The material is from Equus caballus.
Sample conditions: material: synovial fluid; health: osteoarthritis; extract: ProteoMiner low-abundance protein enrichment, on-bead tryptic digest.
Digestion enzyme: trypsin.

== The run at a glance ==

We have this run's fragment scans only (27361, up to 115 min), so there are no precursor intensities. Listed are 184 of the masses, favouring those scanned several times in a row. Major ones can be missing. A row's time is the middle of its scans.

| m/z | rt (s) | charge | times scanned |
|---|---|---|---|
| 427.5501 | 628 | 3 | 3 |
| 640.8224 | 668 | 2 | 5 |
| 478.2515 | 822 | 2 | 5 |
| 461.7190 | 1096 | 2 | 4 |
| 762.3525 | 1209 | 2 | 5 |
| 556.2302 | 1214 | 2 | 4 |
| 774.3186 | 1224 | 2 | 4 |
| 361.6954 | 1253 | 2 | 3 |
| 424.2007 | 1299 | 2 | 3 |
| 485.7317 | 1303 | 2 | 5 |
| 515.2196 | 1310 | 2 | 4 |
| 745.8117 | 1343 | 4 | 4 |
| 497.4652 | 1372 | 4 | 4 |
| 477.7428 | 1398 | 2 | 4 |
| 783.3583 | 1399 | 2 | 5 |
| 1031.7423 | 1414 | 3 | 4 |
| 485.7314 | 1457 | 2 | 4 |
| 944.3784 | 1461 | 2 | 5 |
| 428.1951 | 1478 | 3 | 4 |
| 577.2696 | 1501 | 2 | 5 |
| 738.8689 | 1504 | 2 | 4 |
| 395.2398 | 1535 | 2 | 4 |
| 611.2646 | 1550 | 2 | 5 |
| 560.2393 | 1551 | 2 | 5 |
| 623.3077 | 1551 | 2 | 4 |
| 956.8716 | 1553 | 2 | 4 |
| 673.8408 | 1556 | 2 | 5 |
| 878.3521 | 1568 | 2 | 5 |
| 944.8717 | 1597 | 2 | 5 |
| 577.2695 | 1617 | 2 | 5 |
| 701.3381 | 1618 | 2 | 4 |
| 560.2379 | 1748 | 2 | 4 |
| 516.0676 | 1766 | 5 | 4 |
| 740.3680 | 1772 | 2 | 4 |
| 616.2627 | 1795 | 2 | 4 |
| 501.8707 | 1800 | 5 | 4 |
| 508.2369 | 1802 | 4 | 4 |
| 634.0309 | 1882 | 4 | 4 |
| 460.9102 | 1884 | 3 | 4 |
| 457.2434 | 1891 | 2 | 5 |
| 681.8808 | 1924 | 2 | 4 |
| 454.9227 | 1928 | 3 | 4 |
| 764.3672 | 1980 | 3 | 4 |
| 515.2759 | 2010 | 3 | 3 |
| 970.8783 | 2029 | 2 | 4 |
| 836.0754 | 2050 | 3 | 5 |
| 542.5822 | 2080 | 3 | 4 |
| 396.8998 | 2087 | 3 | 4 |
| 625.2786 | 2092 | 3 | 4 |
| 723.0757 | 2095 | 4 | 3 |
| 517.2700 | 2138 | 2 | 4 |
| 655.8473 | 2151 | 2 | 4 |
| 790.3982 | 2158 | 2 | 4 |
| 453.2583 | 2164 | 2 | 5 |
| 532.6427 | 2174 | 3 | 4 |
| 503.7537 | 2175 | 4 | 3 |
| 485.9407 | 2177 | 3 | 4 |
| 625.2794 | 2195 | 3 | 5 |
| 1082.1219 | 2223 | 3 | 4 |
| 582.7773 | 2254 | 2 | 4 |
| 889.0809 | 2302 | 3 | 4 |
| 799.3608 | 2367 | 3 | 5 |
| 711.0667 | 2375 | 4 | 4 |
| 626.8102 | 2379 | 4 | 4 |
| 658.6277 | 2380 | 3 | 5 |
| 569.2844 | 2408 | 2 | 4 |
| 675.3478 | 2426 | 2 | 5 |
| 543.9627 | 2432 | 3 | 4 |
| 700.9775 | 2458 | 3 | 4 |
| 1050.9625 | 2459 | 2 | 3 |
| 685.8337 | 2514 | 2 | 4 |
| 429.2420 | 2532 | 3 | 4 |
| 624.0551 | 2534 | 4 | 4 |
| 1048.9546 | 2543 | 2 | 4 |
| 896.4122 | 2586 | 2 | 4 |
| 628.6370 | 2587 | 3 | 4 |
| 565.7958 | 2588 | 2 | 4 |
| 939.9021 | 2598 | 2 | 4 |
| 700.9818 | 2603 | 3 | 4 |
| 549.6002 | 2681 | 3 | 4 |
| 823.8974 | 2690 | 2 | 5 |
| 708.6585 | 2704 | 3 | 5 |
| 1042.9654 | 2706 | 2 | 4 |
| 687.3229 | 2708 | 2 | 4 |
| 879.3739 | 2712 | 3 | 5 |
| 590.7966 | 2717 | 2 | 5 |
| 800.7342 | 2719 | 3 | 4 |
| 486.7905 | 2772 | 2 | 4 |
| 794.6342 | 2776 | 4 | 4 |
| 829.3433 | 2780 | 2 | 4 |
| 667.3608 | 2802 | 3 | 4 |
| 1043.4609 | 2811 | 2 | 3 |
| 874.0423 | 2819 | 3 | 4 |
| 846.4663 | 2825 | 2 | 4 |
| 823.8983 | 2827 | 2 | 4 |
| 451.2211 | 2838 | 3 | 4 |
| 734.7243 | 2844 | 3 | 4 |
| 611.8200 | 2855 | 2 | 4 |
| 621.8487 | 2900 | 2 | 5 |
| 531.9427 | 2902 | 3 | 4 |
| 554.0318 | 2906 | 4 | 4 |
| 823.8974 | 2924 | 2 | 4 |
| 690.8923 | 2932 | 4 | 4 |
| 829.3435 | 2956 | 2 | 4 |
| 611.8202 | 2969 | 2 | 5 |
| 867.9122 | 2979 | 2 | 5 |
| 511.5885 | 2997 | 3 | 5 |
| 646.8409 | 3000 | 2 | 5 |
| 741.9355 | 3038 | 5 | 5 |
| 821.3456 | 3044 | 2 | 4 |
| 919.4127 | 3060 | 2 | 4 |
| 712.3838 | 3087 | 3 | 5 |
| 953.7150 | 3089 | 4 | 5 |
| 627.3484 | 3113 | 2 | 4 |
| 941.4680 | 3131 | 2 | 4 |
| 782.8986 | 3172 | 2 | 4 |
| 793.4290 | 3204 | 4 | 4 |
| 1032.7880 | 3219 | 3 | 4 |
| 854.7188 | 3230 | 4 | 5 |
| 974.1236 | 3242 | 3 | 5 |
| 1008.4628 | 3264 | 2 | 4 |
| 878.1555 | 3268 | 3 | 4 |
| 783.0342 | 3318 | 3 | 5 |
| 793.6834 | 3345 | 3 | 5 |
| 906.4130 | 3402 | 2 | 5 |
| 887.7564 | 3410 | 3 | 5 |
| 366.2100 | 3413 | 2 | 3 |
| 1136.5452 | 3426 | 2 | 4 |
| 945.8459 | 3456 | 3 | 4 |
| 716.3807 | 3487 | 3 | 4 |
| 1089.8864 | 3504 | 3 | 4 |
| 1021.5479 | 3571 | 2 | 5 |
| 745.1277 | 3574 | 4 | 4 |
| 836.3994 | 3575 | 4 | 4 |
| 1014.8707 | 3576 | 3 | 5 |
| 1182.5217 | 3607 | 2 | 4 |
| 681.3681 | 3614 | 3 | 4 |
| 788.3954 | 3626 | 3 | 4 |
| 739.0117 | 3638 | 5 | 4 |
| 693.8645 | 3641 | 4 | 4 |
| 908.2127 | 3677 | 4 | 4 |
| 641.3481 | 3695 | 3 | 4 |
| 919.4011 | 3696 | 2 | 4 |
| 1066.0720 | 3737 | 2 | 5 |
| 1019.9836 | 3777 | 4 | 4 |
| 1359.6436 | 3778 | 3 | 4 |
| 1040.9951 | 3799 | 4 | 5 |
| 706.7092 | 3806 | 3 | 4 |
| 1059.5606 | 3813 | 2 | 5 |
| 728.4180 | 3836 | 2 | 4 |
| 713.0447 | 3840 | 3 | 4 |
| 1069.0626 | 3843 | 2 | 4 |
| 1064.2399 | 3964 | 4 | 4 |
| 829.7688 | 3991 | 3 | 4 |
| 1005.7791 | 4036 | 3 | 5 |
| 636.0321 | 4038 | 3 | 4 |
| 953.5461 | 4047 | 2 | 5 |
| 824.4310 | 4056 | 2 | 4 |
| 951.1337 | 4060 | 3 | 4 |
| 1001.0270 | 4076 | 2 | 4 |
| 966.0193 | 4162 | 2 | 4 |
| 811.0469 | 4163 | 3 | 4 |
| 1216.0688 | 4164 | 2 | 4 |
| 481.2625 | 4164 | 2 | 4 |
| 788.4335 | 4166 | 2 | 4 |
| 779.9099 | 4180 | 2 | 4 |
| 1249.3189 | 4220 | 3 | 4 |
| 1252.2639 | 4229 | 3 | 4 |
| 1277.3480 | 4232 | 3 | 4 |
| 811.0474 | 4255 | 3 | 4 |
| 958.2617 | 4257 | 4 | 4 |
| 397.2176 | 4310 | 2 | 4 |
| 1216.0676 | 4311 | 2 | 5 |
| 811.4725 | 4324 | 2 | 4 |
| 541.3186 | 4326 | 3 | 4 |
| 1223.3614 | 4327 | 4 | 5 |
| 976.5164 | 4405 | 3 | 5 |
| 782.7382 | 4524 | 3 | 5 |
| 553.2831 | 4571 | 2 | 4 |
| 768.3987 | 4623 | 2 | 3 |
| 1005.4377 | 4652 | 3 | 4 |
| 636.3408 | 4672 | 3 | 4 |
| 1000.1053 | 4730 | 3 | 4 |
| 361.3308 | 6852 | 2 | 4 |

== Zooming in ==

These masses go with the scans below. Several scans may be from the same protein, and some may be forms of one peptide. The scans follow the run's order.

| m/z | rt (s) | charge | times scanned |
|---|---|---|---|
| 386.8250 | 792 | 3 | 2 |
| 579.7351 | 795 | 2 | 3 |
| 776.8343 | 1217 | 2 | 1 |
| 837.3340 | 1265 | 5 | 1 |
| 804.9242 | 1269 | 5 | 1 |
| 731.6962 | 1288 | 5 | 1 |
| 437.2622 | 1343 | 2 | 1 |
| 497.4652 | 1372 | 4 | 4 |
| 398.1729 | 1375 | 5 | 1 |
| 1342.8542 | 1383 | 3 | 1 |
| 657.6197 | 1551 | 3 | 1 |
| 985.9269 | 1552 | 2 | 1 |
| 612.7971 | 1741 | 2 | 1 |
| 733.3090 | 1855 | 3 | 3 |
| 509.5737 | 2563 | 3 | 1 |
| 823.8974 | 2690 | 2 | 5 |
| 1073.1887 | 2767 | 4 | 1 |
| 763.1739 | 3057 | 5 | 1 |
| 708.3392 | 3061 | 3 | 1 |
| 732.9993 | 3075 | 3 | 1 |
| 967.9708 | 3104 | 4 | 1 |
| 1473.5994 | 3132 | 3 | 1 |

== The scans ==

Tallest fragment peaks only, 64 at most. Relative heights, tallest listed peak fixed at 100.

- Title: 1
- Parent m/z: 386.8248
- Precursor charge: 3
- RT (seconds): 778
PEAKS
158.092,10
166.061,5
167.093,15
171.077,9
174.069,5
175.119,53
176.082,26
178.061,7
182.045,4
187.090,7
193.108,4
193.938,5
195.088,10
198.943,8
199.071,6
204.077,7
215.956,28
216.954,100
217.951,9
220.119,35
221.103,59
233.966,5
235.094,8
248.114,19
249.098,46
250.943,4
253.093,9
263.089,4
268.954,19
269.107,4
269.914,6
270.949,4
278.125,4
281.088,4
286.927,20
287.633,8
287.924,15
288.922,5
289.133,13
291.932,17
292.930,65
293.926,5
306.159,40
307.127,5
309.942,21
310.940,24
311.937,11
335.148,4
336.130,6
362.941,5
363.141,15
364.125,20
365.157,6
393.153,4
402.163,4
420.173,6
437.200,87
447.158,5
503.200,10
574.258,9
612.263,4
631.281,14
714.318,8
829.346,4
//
Proposed peptide: QHDM[Oxidation]GHMMR (near certain)
Protein: Fibronectin (FN1, Q28377)
Labelled peaks:
158.092	y1-NH3
175.119	y1
248.114	b2-H2O
249.098	b2-NH3
287.633	y4++
289.133	y2-NH3
306.159	y2
363.141	b3-H2O
364.125	b3-NH3
420.173	y3-NH3
437.200	y3
574.258	y4
631.281	y5
714.318	y6-CH4SO
829.346	y7-CH4SO

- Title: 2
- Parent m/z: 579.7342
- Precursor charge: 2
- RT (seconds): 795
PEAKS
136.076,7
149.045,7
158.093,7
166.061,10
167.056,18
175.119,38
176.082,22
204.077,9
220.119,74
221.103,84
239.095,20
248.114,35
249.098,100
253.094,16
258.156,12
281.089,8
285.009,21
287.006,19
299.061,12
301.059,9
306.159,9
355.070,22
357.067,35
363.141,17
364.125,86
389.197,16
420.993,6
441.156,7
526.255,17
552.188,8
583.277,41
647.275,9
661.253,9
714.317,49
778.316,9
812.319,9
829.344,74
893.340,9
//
Proposed peptide: QHDMGHM[Oxidation]MR (likely); QHDMGHMM[Oxidation]R (long shot); QHDM[Oxidation]GHMMR (long shot)
The doubt is over which residue is modified.
Protein: Fibronectin (FN1, Q28377)
Labelled peaks (top candidate):
158.093	y1-NH3
175.119	y1
248.114	b2-H2O
249.098	b2-NH3
306.159	y2
363.141	b3-H2O
364.125	b3-NH3
389.197	y3-CH4SO
441.156	internal HDMG
526.255	y4-CH4SO
552.188	b5-NH3
583.277	y5-CH4SO
647.275	y5
714.317	y6-CH4SO
778.316	y6
829.344	y7-CH4SO
893.340	y7

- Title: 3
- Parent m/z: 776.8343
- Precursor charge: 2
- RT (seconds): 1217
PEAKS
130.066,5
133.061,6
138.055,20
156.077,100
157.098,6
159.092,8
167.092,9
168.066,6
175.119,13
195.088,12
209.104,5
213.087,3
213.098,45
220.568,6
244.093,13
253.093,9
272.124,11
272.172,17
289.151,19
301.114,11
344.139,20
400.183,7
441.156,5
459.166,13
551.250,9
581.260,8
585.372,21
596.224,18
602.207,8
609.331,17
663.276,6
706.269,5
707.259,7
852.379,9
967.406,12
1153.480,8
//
Proposed peptide: VGDQWDKQHDMGH (near certain)
Protein: Fibronectin (FN1, Q28377)
Labelled peaks:
156.077	y1
157.098	b2
159.092	immonium W
195.088	y2-H2O
213.098	y2
244.093	internal DQ
253.093	internal HD
272.124	b3
301.114	internal GDQ
344.139	y3
400.183	b4
441.156	y4-H2O
459.166	y4
596.224	y5
706.269	y6-H2O
707.259	y6-NH3
852.379	y7
967.406	y8
1153.480	y9

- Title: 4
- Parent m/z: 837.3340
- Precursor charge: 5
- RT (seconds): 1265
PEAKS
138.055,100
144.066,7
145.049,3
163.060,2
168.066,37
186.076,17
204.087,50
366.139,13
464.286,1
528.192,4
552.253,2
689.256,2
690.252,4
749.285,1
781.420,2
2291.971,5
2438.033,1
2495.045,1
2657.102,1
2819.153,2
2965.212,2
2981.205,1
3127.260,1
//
Proposed peptide: no reliable match

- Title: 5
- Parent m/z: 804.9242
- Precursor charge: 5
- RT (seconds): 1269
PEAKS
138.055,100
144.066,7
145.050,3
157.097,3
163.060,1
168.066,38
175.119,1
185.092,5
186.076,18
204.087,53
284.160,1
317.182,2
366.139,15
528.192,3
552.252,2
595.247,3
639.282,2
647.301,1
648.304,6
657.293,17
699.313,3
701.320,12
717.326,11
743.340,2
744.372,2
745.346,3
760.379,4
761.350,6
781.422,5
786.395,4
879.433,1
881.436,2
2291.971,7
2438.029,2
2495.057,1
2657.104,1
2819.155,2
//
Proposed peptide: no peptide assigned

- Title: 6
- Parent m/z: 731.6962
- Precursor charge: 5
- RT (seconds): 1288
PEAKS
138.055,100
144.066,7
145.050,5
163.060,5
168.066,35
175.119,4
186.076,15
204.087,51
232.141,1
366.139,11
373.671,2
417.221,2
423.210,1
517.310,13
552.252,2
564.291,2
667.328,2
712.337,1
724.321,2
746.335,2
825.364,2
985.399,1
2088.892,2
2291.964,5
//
Proposed peptide: RHEEGHMLNC[Carbamidomethyl]TC[Carbamidomethyl]FGQGR with an N-glycan of about 1566 Da, composition not settled (very likely)
Protein: Fibronectin (FN1, Q28377)
Labelled peaks:
138.055	HexNAc fragment
144.066	HexNAc fragment
168.066	HexNAc-2H2O
175.119	y1
186.076	HexNAc-H2O
204.087	HexNAc
232.141	y2
366.139	HexHexNAc
373.671	b6++
417.221	y4
423.210	b3
552.252	b4
564.291	y5
724.321	y6
746.335	b6
825.364	y7
985.399	y8
2088.892	Y0
2291.964	Y1

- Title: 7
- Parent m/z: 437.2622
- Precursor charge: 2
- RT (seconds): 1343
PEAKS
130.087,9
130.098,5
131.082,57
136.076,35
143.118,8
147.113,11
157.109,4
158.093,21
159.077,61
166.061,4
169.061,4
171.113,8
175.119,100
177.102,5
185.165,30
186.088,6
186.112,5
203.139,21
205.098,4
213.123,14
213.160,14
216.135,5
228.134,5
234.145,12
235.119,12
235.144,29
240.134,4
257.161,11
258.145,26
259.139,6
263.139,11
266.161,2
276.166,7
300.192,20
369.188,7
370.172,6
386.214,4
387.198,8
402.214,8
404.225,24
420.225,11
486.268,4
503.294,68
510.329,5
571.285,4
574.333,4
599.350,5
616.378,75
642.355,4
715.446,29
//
Proposed peptide: SAVLVQTR (near certain)
Protein: Fibronectin (FN1, Q28377)
Labelled peaks:
131.082	a2
143.118	internal AV-CO
157.109	y1-H2O
158.093	y1-NH3
159.077	b2
171.113	internal AV
175.119	y1
185.165	internal VL-CO
213.160	internal VL
228.134	internal VQ
240.134	b3-H2O
258.145	b3
259.139	y2-NH3
276.166	y2
386.214	y3-H2O
387.198	y3-NH3
404.225	y3
486.268	y4-NH3
503.294	y4
599.350	y5-NH3
616.378	y5
715.446	y6

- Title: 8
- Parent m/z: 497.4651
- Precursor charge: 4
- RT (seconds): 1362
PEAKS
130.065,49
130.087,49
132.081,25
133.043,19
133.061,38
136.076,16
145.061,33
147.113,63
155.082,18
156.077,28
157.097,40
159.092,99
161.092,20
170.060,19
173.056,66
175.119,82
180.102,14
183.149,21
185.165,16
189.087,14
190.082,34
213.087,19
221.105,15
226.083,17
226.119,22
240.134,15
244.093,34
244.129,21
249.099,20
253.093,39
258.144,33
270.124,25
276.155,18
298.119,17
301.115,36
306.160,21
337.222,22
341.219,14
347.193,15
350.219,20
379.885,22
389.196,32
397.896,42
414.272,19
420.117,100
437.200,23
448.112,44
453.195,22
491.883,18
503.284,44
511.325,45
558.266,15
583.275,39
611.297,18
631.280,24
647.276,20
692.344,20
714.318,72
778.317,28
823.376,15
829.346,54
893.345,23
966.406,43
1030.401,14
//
Against scan 1, the neutral mass is about 828.38 Da heavier. The peaks in common include scan 1's y1, y2, y3 and y5.
Proposed peptide: VGDQWDKQHDM[Oxidation]GHMMR (toss-up); VGDQWDKQHDMGHM[Oxidation]MR (long shot); VGDQWDKQHDMGHMM[Oxidation]R (long shot)
The doubt is over which residue is modified.
Protein: Fibronectin (FN1, Q28377)
Labelled peaks (top candidate):
157.097	b2
159.092	immonium W
175.119	y1
244.129	a3
306.160	y2
437.200	y3
631.280	y5
714.318	y6-CH4SO
778.317	y6
829.346	y7-CH4SO
893.345	y7
966.406	y8-CH4SO
1030.401	y8

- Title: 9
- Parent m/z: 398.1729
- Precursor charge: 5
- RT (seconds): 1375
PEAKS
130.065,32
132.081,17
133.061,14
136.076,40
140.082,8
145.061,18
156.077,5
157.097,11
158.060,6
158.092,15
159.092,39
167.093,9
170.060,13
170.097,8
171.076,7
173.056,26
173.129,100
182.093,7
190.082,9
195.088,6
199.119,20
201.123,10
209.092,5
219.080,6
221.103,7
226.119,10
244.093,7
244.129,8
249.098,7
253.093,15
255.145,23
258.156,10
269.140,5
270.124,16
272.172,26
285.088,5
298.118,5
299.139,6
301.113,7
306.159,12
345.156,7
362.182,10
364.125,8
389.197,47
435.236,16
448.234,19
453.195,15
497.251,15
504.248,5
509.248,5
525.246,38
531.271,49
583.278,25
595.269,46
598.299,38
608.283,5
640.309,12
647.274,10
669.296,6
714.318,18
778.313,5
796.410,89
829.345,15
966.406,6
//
Compared with scan 3, the neutral mass is about 434.17 Da heavier. The peaks in common include scan 3's b2. Moved by the same mass: that scan's y2 to 647.274 (y5 here), y3 to 778.313 (y6 here).
Proposed peptide: VGDQWDKQHDMGHM[Oxidation]MR (likely); VGDQWDKQHDMGHMM[Oxidation]R (long shot)
The doubt is over which residue is modified.
Protein: Fibronectin (FN1, Q28377)
Labelled peaks (top candidate):
157.097	b2
158.092	y1-NH3
159.092	immonium W
244.129	a3
306.159	y2
389.197	y3-CH4SO
453.195	y3
583.278	y5-CH4SO
647.274	y5
714.318	y6-CH4SO
778.313	y6
829.345	y7-CH4SO
966.406	y8-CH4SO

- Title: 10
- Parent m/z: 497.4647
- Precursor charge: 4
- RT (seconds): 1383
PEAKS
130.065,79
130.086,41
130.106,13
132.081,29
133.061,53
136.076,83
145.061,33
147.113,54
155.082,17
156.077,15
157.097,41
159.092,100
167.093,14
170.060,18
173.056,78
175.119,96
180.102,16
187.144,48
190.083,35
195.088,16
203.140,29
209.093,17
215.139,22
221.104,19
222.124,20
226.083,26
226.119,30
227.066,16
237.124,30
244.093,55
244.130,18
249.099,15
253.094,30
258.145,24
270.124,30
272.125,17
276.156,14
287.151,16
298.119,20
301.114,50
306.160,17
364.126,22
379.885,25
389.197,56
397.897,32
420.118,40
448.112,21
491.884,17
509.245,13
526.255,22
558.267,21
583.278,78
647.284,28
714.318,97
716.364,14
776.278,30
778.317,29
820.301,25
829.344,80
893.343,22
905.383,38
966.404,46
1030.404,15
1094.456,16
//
Compared with scan 3, the neutral mass is about 434.18 Da heavier. Shared peaks include scan 3's b2 and b3. Moved by the same mass: that scan's y3 to 778.317 (y6 here), y4 to 893.343 (y7 here), y5 to 1030.404 (y8 here).
Proposed peptide: VGDQWDKQHDMGHM[Oxidation]MR (likely); VGDQWDKQHDMGHMM[Oxidation]R (long shot); VGDQWDKQHDM[Oxidation]GHMMR (long shot)
The doubt is over which residue is modified.
Protein: Fibronectin (FN1, Q28377)
Labelled peaks (top candidate):
157.097	b2
159.092	immonium W
175.119	y1
244.130	a3
272.125	b3
306.160	y2
389.197	y3-CH4SO
526.255	y4-CH4SO
583.278	y5-CH4SO
714.318	y6-CH4SO
778.317	y6
829.344	y7-CH4SO
893.343	y7
966.404	y8-CH4SO
1030.404	y8

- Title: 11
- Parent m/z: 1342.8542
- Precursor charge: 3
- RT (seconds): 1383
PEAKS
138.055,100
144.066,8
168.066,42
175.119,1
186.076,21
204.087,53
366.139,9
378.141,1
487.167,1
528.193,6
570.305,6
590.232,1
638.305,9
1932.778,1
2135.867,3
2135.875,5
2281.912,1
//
Proposed peptide: no reliable match

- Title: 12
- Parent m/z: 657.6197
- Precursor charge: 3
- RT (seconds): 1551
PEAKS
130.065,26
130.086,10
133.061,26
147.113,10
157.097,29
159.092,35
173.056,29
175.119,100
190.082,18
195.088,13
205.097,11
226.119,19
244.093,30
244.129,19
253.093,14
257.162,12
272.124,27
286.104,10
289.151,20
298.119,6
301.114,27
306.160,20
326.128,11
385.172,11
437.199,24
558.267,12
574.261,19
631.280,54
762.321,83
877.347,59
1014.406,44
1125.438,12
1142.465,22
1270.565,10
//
Against scan 3, this peptide measures about 418.18 Da heavier. Shared peaks include that scan's b2 and b3. Moved by the same mass: scan 3's y1 to 574.261 (y4 here), y2 to 631.280 (y5 here), y3 to 762.321 (y6 here), y4 to 877.347 (y7 here), y5 to 1014.406 (y8 here).
Proposed peptide: VGDQWDKQHDMGHMMR (near certain)
Protein: Fibronectin (FN1, Q28377)
Labelled peaks:
157.097	b2
159.092	immonium W
173.056	internal GD
175.119	y1
195.088	internal GH
244.093	internal DQ
244.129	a3
253.093	internal HD
257.162	internal KQ
272.124	b3
301.114	internal GDQ
306.160	y2
326.128	internal MGH
437.199	y3
558.267	internal QWDK
574.261	y4
631.280	y5
762.321	y6
877.347	y7
1014.406	y8
1125.438	y9-NH3
1142.465	y9
1270.565	y10

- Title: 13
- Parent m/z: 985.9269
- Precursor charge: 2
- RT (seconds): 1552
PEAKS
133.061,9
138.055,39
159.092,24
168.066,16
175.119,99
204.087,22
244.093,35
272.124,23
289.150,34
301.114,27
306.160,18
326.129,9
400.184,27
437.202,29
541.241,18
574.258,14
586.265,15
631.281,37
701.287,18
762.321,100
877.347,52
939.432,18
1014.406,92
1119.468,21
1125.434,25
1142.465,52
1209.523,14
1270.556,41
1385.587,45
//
The same neutral mass as scan 12, in a different charge state and at about the same time. Shared peaks include that scan's y3, y4, y5, y6, y7, y8, y9 and y10.
Proposed peptide: VGDQWDKQHDMGHMMR (near certain)
Protein: Fibronectin (FN1, Q28377)
Labelled peaks:
159.092	immonium W
175.119	y1
244.093	internal DQ
272.124	b3
301.114	internal GDQ
306.160	y2
326.129	internal MGH
400.184	b4
437.202	y3
574.258	y4
586.265	b5
631.281	y5
701.287	b6
762.321	y6
877.347	y7
939.432	b8-H2O
1014.406	y8
1125.434	y9-NH3
1142.465	y9
1209.523	b10
1270.556	y10
1385.587	y11

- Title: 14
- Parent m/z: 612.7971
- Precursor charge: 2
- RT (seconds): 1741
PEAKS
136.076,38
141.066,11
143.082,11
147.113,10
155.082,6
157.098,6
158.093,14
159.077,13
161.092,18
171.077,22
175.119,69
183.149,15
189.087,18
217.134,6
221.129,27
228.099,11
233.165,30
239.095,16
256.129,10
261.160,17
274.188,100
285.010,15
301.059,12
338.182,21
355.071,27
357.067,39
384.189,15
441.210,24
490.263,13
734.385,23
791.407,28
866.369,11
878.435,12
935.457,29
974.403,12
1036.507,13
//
Proposed peptide: TSTGSGPFTDVR (near certain)
Protein: Fibronectin (FN1, Q28377)
Labelled peaks:
141.066	internal TG-H2O
155.082	internal GP
158.093	y1-NH3
159.077	internal TG
161.092	a2
171.077	b2-H2O
175.119	y1
189.087	b2
274.188	y2
490.263	y4
734.385	y6
791.407	y7
878.435	y8
935.457	y9
1036.507	y10

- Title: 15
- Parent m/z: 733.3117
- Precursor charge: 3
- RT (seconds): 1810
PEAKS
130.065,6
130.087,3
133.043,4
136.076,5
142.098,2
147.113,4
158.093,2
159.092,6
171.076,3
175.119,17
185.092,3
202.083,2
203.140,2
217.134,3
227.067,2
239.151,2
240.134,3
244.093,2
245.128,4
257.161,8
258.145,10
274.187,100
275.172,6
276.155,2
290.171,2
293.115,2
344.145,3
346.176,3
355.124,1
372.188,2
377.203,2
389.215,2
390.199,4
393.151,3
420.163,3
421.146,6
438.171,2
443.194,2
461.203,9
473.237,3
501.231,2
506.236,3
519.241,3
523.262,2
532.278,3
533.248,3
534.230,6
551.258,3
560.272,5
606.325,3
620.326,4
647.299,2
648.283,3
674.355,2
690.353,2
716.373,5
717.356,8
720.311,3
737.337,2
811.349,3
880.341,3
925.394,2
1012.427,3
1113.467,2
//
Proposed peptide: QDGHLWC[Carbamidomethyl]STTSNYEQ[Deamidated]DQK (near certain)
Protein: Fibronectin (FN1, Q28377)
Labelled peaks:
130.087	y1-NH3
133.043	immonium C(cam)
136.076	immonium Y
147.113	y1
159.092	immonium W
227.067	b2-NH3
244.093	b2
257.161	y2-H2O
258.145	y2-NH3
275.172	y2
372.188	y3-H2O
390.199	y3
420.163	b4-H2O
421.146	b4-NH3
438.171	b4
501.231	y4-H2O
519.241	y4
523.262	a5
533.248	b5-H2O
534.230	b5-NH3
551.258	b5
648.283	y5
720.311	b6-NH3
737.337	b6
811.349	y6
880.341	b7-NH3
925.394	y7
1012.427	y8
1113.467	y9

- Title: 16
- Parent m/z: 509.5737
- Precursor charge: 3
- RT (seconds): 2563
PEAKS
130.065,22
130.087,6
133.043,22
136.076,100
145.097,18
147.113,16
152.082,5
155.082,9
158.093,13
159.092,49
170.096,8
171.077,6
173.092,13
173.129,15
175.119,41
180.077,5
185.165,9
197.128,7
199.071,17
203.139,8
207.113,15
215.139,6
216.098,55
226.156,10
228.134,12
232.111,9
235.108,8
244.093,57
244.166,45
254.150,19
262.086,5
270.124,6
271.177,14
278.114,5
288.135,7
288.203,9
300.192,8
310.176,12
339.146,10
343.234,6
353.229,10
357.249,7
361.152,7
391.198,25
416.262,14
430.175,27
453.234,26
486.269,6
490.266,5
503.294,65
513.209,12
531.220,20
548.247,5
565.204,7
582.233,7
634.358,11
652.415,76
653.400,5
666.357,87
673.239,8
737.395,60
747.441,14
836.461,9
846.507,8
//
Proposed peptide: [Carbamidomethyl]-GEWTC[Carbamidomethyl]VAYSQLR (likely)
Protein: Fibronectin (FN1, Q28377), if the peptide is right
Labelled peaks:
133.043	immonium C(cam)
136.076	immonium Y
158.093	y1-NH3
159.092	immonium W
175.119	y1
207.113	internal AY-CO
216.098	a2
235.108	internal AY
244.093	b2
262.086	internal TC[Carbamidomethyl]
270.124	internal WT-H2O
271.177	y2-NH3
288.135	internal WT
288.203	y2
361.152	internal TC[Carbamidomethyl]V
416.262	y3
430.175	b3
486.269	y4-NH3
503.294	y4
513.209	b4-H2O
531.220	b4
666.357	y5
673.239	b5-H2O
737.395	y6
836.461	y7

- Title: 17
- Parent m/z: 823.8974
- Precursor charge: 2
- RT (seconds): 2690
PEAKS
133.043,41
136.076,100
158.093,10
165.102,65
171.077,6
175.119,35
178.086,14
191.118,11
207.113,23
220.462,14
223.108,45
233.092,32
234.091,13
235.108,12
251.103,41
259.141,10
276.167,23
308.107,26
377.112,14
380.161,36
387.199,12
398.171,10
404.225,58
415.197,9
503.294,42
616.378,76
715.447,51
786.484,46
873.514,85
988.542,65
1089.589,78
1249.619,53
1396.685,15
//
Relative to scan 7, the neutral mass is about 773.27 Da heavier. Recurring here: scan 7's y1, y2, y3, y4, y5 and y6.
Proposed peptide: YSFC[Carbamidomethyl]TDSAVLVQTR (near certain)
Protein: Fibronectin (FN1, Q28377)
Labelled peaks:
133.043	immonium C(cam)
136.076	immonium Y
158.093	y1-NH3
175.119	y1
207.113	internal SF-CO
223.108	a2
233.092	b2-H2O
235.108	internal SF
251.103	b2
259.141	y2-NH3
276.167	y2
308.107	internal FC[Carbamidomethyl]
377.112	internal C[Carbamidomethyl]TD
380.161	b3-H2O
387.199	y3-NH3
398.171	b3
404.225	y3
503.294	y4
616.378	y5
715.447	y6
786.484	y7
873.514	y8
988.542	y9
1089.589	y10
1249.619	y11
1396.685	y12

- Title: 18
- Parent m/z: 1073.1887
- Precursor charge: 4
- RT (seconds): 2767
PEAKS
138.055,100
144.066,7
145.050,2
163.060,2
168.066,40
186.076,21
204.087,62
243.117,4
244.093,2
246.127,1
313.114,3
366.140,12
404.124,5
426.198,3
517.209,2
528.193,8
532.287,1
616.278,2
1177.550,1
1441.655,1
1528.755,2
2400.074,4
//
Proposed peptide: no peptide assigned

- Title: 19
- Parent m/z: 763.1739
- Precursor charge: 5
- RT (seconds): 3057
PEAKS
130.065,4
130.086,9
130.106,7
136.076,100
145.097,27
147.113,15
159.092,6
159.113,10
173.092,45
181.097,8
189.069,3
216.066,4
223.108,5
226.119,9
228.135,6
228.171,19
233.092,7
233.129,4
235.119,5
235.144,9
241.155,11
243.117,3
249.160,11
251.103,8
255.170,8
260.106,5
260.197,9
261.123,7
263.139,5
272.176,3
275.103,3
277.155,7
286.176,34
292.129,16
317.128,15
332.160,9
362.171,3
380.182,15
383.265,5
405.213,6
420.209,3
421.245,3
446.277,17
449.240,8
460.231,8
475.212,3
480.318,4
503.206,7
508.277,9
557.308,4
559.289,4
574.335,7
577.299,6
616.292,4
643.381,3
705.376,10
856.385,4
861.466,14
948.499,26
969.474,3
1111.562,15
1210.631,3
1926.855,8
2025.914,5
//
Proposed peptide: TAIYQPQPHPQPAPYGHC[Carbamidomethyl]VTDSGVVYSVGMQWLK (very likely)
Protein: Fibronectin (FN1, Q28377)
Labelled peaks:
130.086	y1-NH3
136.076	immonium Y
145.097	a2
147.113	y1
159.092	immonium W
173.092	b2
189.069	internal GM
223.108	internal YS-CO
226.119	internal QP
233.092	internal YS-H2O
233.129	internal PY-CO
235.119	internal PH
235.144	internal VY-CO
249.160	internal IY-CO
251.103	internal YS
260.106	internal C[Carbamidomethyl]V
260.197	y2
261.123	internal PY
263.139	internal VY
277.155	internal IY
286.176	b3
292.129	internal YQ
317.128	internal GMQ
332.160	internal APY
405.213	internal IYQ
421.245	a4
446.277	y3
449.240	b4
460.231	internal PQPH
503.206	internal GMQW
557.308	y4-NH3
559.289	b5-H2O
574.335	y4
577.299	b5
705.376	y5
861.466	y7
948.499	y8
1111.562	y9
1210.631	y10

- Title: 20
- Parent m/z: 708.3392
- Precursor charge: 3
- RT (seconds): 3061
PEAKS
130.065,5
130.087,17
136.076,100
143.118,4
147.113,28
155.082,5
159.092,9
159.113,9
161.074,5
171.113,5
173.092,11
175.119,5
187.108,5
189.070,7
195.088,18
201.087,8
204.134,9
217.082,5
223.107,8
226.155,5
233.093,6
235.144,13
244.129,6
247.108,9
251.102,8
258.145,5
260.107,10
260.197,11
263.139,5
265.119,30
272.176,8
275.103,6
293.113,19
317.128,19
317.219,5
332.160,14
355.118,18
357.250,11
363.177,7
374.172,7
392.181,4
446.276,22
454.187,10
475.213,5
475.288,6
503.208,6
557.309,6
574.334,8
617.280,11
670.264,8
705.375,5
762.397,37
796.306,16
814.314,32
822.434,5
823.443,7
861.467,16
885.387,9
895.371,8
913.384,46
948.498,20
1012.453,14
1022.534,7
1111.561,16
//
Relative to scan 19, this peptide measures about 1688.84 Da lighter. The peaks in common include that scan's y1, y2, y3, y4, y5, y7, y8 and y9.
Proposed peptide: GHC[Carbamidomethyl]VTDSGVVYSVGMQWLK (near certain)
Protein: Fibronectin (FN1, Q28377)
Labelled peaks:
130.087	y1-NH3
136.076	immonium Y
147.113	y1
159.092	immonium W
159.113	internal SV-CO
161.074	internal GM-CO
187.108	internal SV
189.070	internal GM
195.088	b2
217.082	internal TD
223.107	internal YS-CO
233.093	internal YS-H2O
235.144	internal VY-CO
244.129	internal SGV
251.102	internal YS
260.107	internal C[Carbamidomethyl]V
260.197	y2
263.139	internal VY
317.128	internal GMQ
355.118	b3
446.276	y3
454.187	b4
503.208	internal GMQW
557.309	y4-NH3
574.334	y4
670.264	b6
705.375	y5
762.397	y6
796.306	b8-H2O
814.314	b8
861.467	y7
885.387	a9
895.371	b9-H2O
913.384	b9
948.498	y8
1012.453	b10
1111.561	y9

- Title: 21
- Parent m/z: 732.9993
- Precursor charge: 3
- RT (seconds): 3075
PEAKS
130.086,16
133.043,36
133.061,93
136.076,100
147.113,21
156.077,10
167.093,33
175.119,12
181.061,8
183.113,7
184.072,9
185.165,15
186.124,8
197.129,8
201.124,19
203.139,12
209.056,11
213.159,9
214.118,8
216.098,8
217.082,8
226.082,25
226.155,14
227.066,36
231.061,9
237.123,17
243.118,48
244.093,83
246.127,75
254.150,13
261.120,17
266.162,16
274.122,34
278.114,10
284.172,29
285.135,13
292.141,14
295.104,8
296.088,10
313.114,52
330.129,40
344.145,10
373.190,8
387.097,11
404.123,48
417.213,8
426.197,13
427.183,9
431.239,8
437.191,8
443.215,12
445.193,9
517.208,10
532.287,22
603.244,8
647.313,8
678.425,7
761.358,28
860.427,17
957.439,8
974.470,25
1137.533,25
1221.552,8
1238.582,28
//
Proposed peptide: DQC[Carbamidomethyl]IVDDITYNVNDTFHK (near certain)
Protein: Fibronectin (FN1, Q28377)
Labelled peaks:
130.086	y1-NH3
133.043	immonium C(cam)
136.076	immonium Y
147.113	y1
185.165	internal IV-CO
186.124	internal NV-CO
213.159	internal IV
214.118	internal NV
216.098	a2
217.082	internal DT
226.082	b2-H2O
227.066	b2-NH3
231.061	internal DD
244.093	b2
246.127	internal C[Carbamidomethyl]I-CO
266.162	y2-H2O
274.122	internal C[Carbamidomethyl]I
278.114	internal YN
284.172	y2
285.135	internal FH
330.129	internal VDD
344.145	internal DDI
373.190	internal C[Carbamidomethyl]IV
387.097	b3-NH3
404.123	b3
431.239	y3
443.215	internal IVDD
445.193	internal DDIT
517.208	b4
532.287	y4
647.313	y5
761.358	y6
860.427	y7
957.439	y8-NH3
974.470	y8
1137.533	y9
1221.552	y10-NH3
1238.582	y10

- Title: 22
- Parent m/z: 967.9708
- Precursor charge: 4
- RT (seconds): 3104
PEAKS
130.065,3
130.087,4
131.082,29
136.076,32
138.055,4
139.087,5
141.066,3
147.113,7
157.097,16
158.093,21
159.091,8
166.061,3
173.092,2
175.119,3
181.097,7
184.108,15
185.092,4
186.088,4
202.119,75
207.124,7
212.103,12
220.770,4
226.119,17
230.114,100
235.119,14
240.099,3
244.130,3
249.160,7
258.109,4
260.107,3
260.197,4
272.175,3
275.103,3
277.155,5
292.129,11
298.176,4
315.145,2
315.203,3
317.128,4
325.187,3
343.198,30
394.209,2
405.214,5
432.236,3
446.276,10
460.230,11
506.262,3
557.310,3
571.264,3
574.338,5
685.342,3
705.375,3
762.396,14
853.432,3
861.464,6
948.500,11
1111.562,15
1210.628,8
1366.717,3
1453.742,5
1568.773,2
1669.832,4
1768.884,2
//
Compared with scan 19, this peptide measures about 57.02 Da heavier. The peaks in common include that scan's y2, y3, y4, y5, y7, y8, y9 and y10. Shifted by that mass: scan 19's b2 to 230.114, b3 to 343.198, b4 to 506.262.
Proposed peptide: [Carbamidomethyl]-TAIYQPQPHPQPAPYGHC[Carbamidomethyl]VTDSGVVYSVGMQWLK (likely)
Protein: Fibronectin (FN1, Q28377), if the peptide is right
Labelled peaks:
130.087	y1-NH3
131.082	a1
136.076	immonium Y
147.113	y1
157.097	internal GV
159.091	immonium W
202.119	a2
207.124	internal PH-CO
212.103	b2-H2O
226.119	internal QP
230.114	b2
235.119	internal PH
244.130	internal SGV
249.160	internal IY-CO
260.107	internal C[Carbamidomethyl]V
260.197	y2
277.155	internal IY
292.129	internal YQ
315.145	internal QW
315.203	a3
317.128	internal GMQ
325.187	b3-H2O
343.198	b3
394.209	internal PQPA
405.214	internal IYQ
446.276	y3
460.230	internal PQPH
506.262	b4
557.310	y4-NH3
574.338	y4
685.342	internal PQPHPQ
705.375	y5
762.396	y6
861.464	y7
948.500	y8
1111.562	y9
1210.628	y10
1366.717	y12
1453.742	y13
1568.773	y14
1669.832	y15
1768.884	y16

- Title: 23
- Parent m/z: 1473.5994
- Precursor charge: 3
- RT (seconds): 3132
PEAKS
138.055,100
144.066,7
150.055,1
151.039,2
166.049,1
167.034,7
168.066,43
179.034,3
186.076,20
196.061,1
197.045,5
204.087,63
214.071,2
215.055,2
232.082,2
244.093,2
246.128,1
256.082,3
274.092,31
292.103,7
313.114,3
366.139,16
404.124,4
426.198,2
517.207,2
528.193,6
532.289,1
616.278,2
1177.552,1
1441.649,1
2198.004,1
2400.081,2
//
Proposed peptide: unidentified

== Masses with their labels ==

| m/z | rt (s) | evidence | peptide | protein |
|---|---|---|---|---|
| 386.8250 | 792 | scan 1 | QHDM[Oxidation]GHMMR | FN1 |
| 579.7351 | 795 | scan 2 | QHDMGHM[Oxidation]MR (site uncertain) | FN1 |
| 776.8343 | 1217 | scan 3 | VGDQWDKQHDMGH | FN1 |
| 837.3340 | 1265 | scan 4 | unknown | - |
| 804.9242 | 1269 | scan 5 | unknown | - |
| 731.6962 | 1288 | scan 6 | RHEEGHMLNC[Carbamidomethyl]TC[Carbamidomethyl]FGQGR with an N-glycan of about 1566 Da, composition not settled | FN1 |
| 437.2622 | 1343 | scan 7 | SAVLVQTR | FN1 |
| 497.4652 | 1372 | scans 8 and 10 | VGDQWDKQHDMGHM[Oxidation]MR (site uncertain) | FN1 |
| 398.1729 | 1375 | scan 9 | VGDQWDKQHDMGHM[Oxidation]MR (site uncertain) | FN1 |
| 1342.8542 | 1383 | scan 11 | unknown | - |
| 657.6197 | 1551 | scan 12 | VGDQWDKQHDMGHMMR | FN1 |
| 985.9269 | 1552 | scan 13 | VGDQWDKQHDMGHMMR | FN1 |
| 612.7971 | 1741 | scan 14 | TSTGSGPFTDVR | FN1 |
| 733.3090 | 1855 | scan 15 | QDGHLWC[Carbamidomethyl]STTSNYEQ[Deamidated]DQK | FN1 |
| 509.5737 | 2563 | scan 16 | [Carbamidomethyl]-GEWTC[Carbamidomethyl]VAYSQLR (uncertain) | FN1, if the peptide is right |
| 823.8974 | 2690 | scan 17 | YSFC[Carbamidomethyl]TDSAVLVQTR | FN1 |
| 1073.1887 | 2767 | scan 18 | unknown | - |
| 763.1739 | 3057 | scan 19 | TAIYQPQPHPQPAPYGHC[Carbamidomethyl]VTDSGVVYSVGMQWLK | FN1 |
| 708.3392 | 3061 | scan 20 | GHC[Carbamidomethyl]VTDSGVVYSVGMQWLK | FN1 |
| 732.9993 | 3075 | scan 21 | DQC[Carbamidomethyl]IVDDITYNVNDTFHK | FN1 |
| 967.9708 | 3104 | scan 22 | [Carbamidomethyl]-TAIYQPQPHPQPAPYGHC[Carbamidomethyl]VTDSGVVYSVGMQWLK (uncertain) | FN1, if the peptide is right |
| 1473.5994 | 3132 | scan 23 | unknown | - |

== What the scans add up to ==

- Scans 1, 2, 3, 6, 7, 8, 9, 10, 12, 13, 14, 15, 17, 19, 20 and 21: 11 peptides of Fibronectin (FN1, Q28377). These scans cover residues 279-324, 380-411, 480-495 and 516-550 of its 2477 residues. Scans 16 and 22 may belong here too.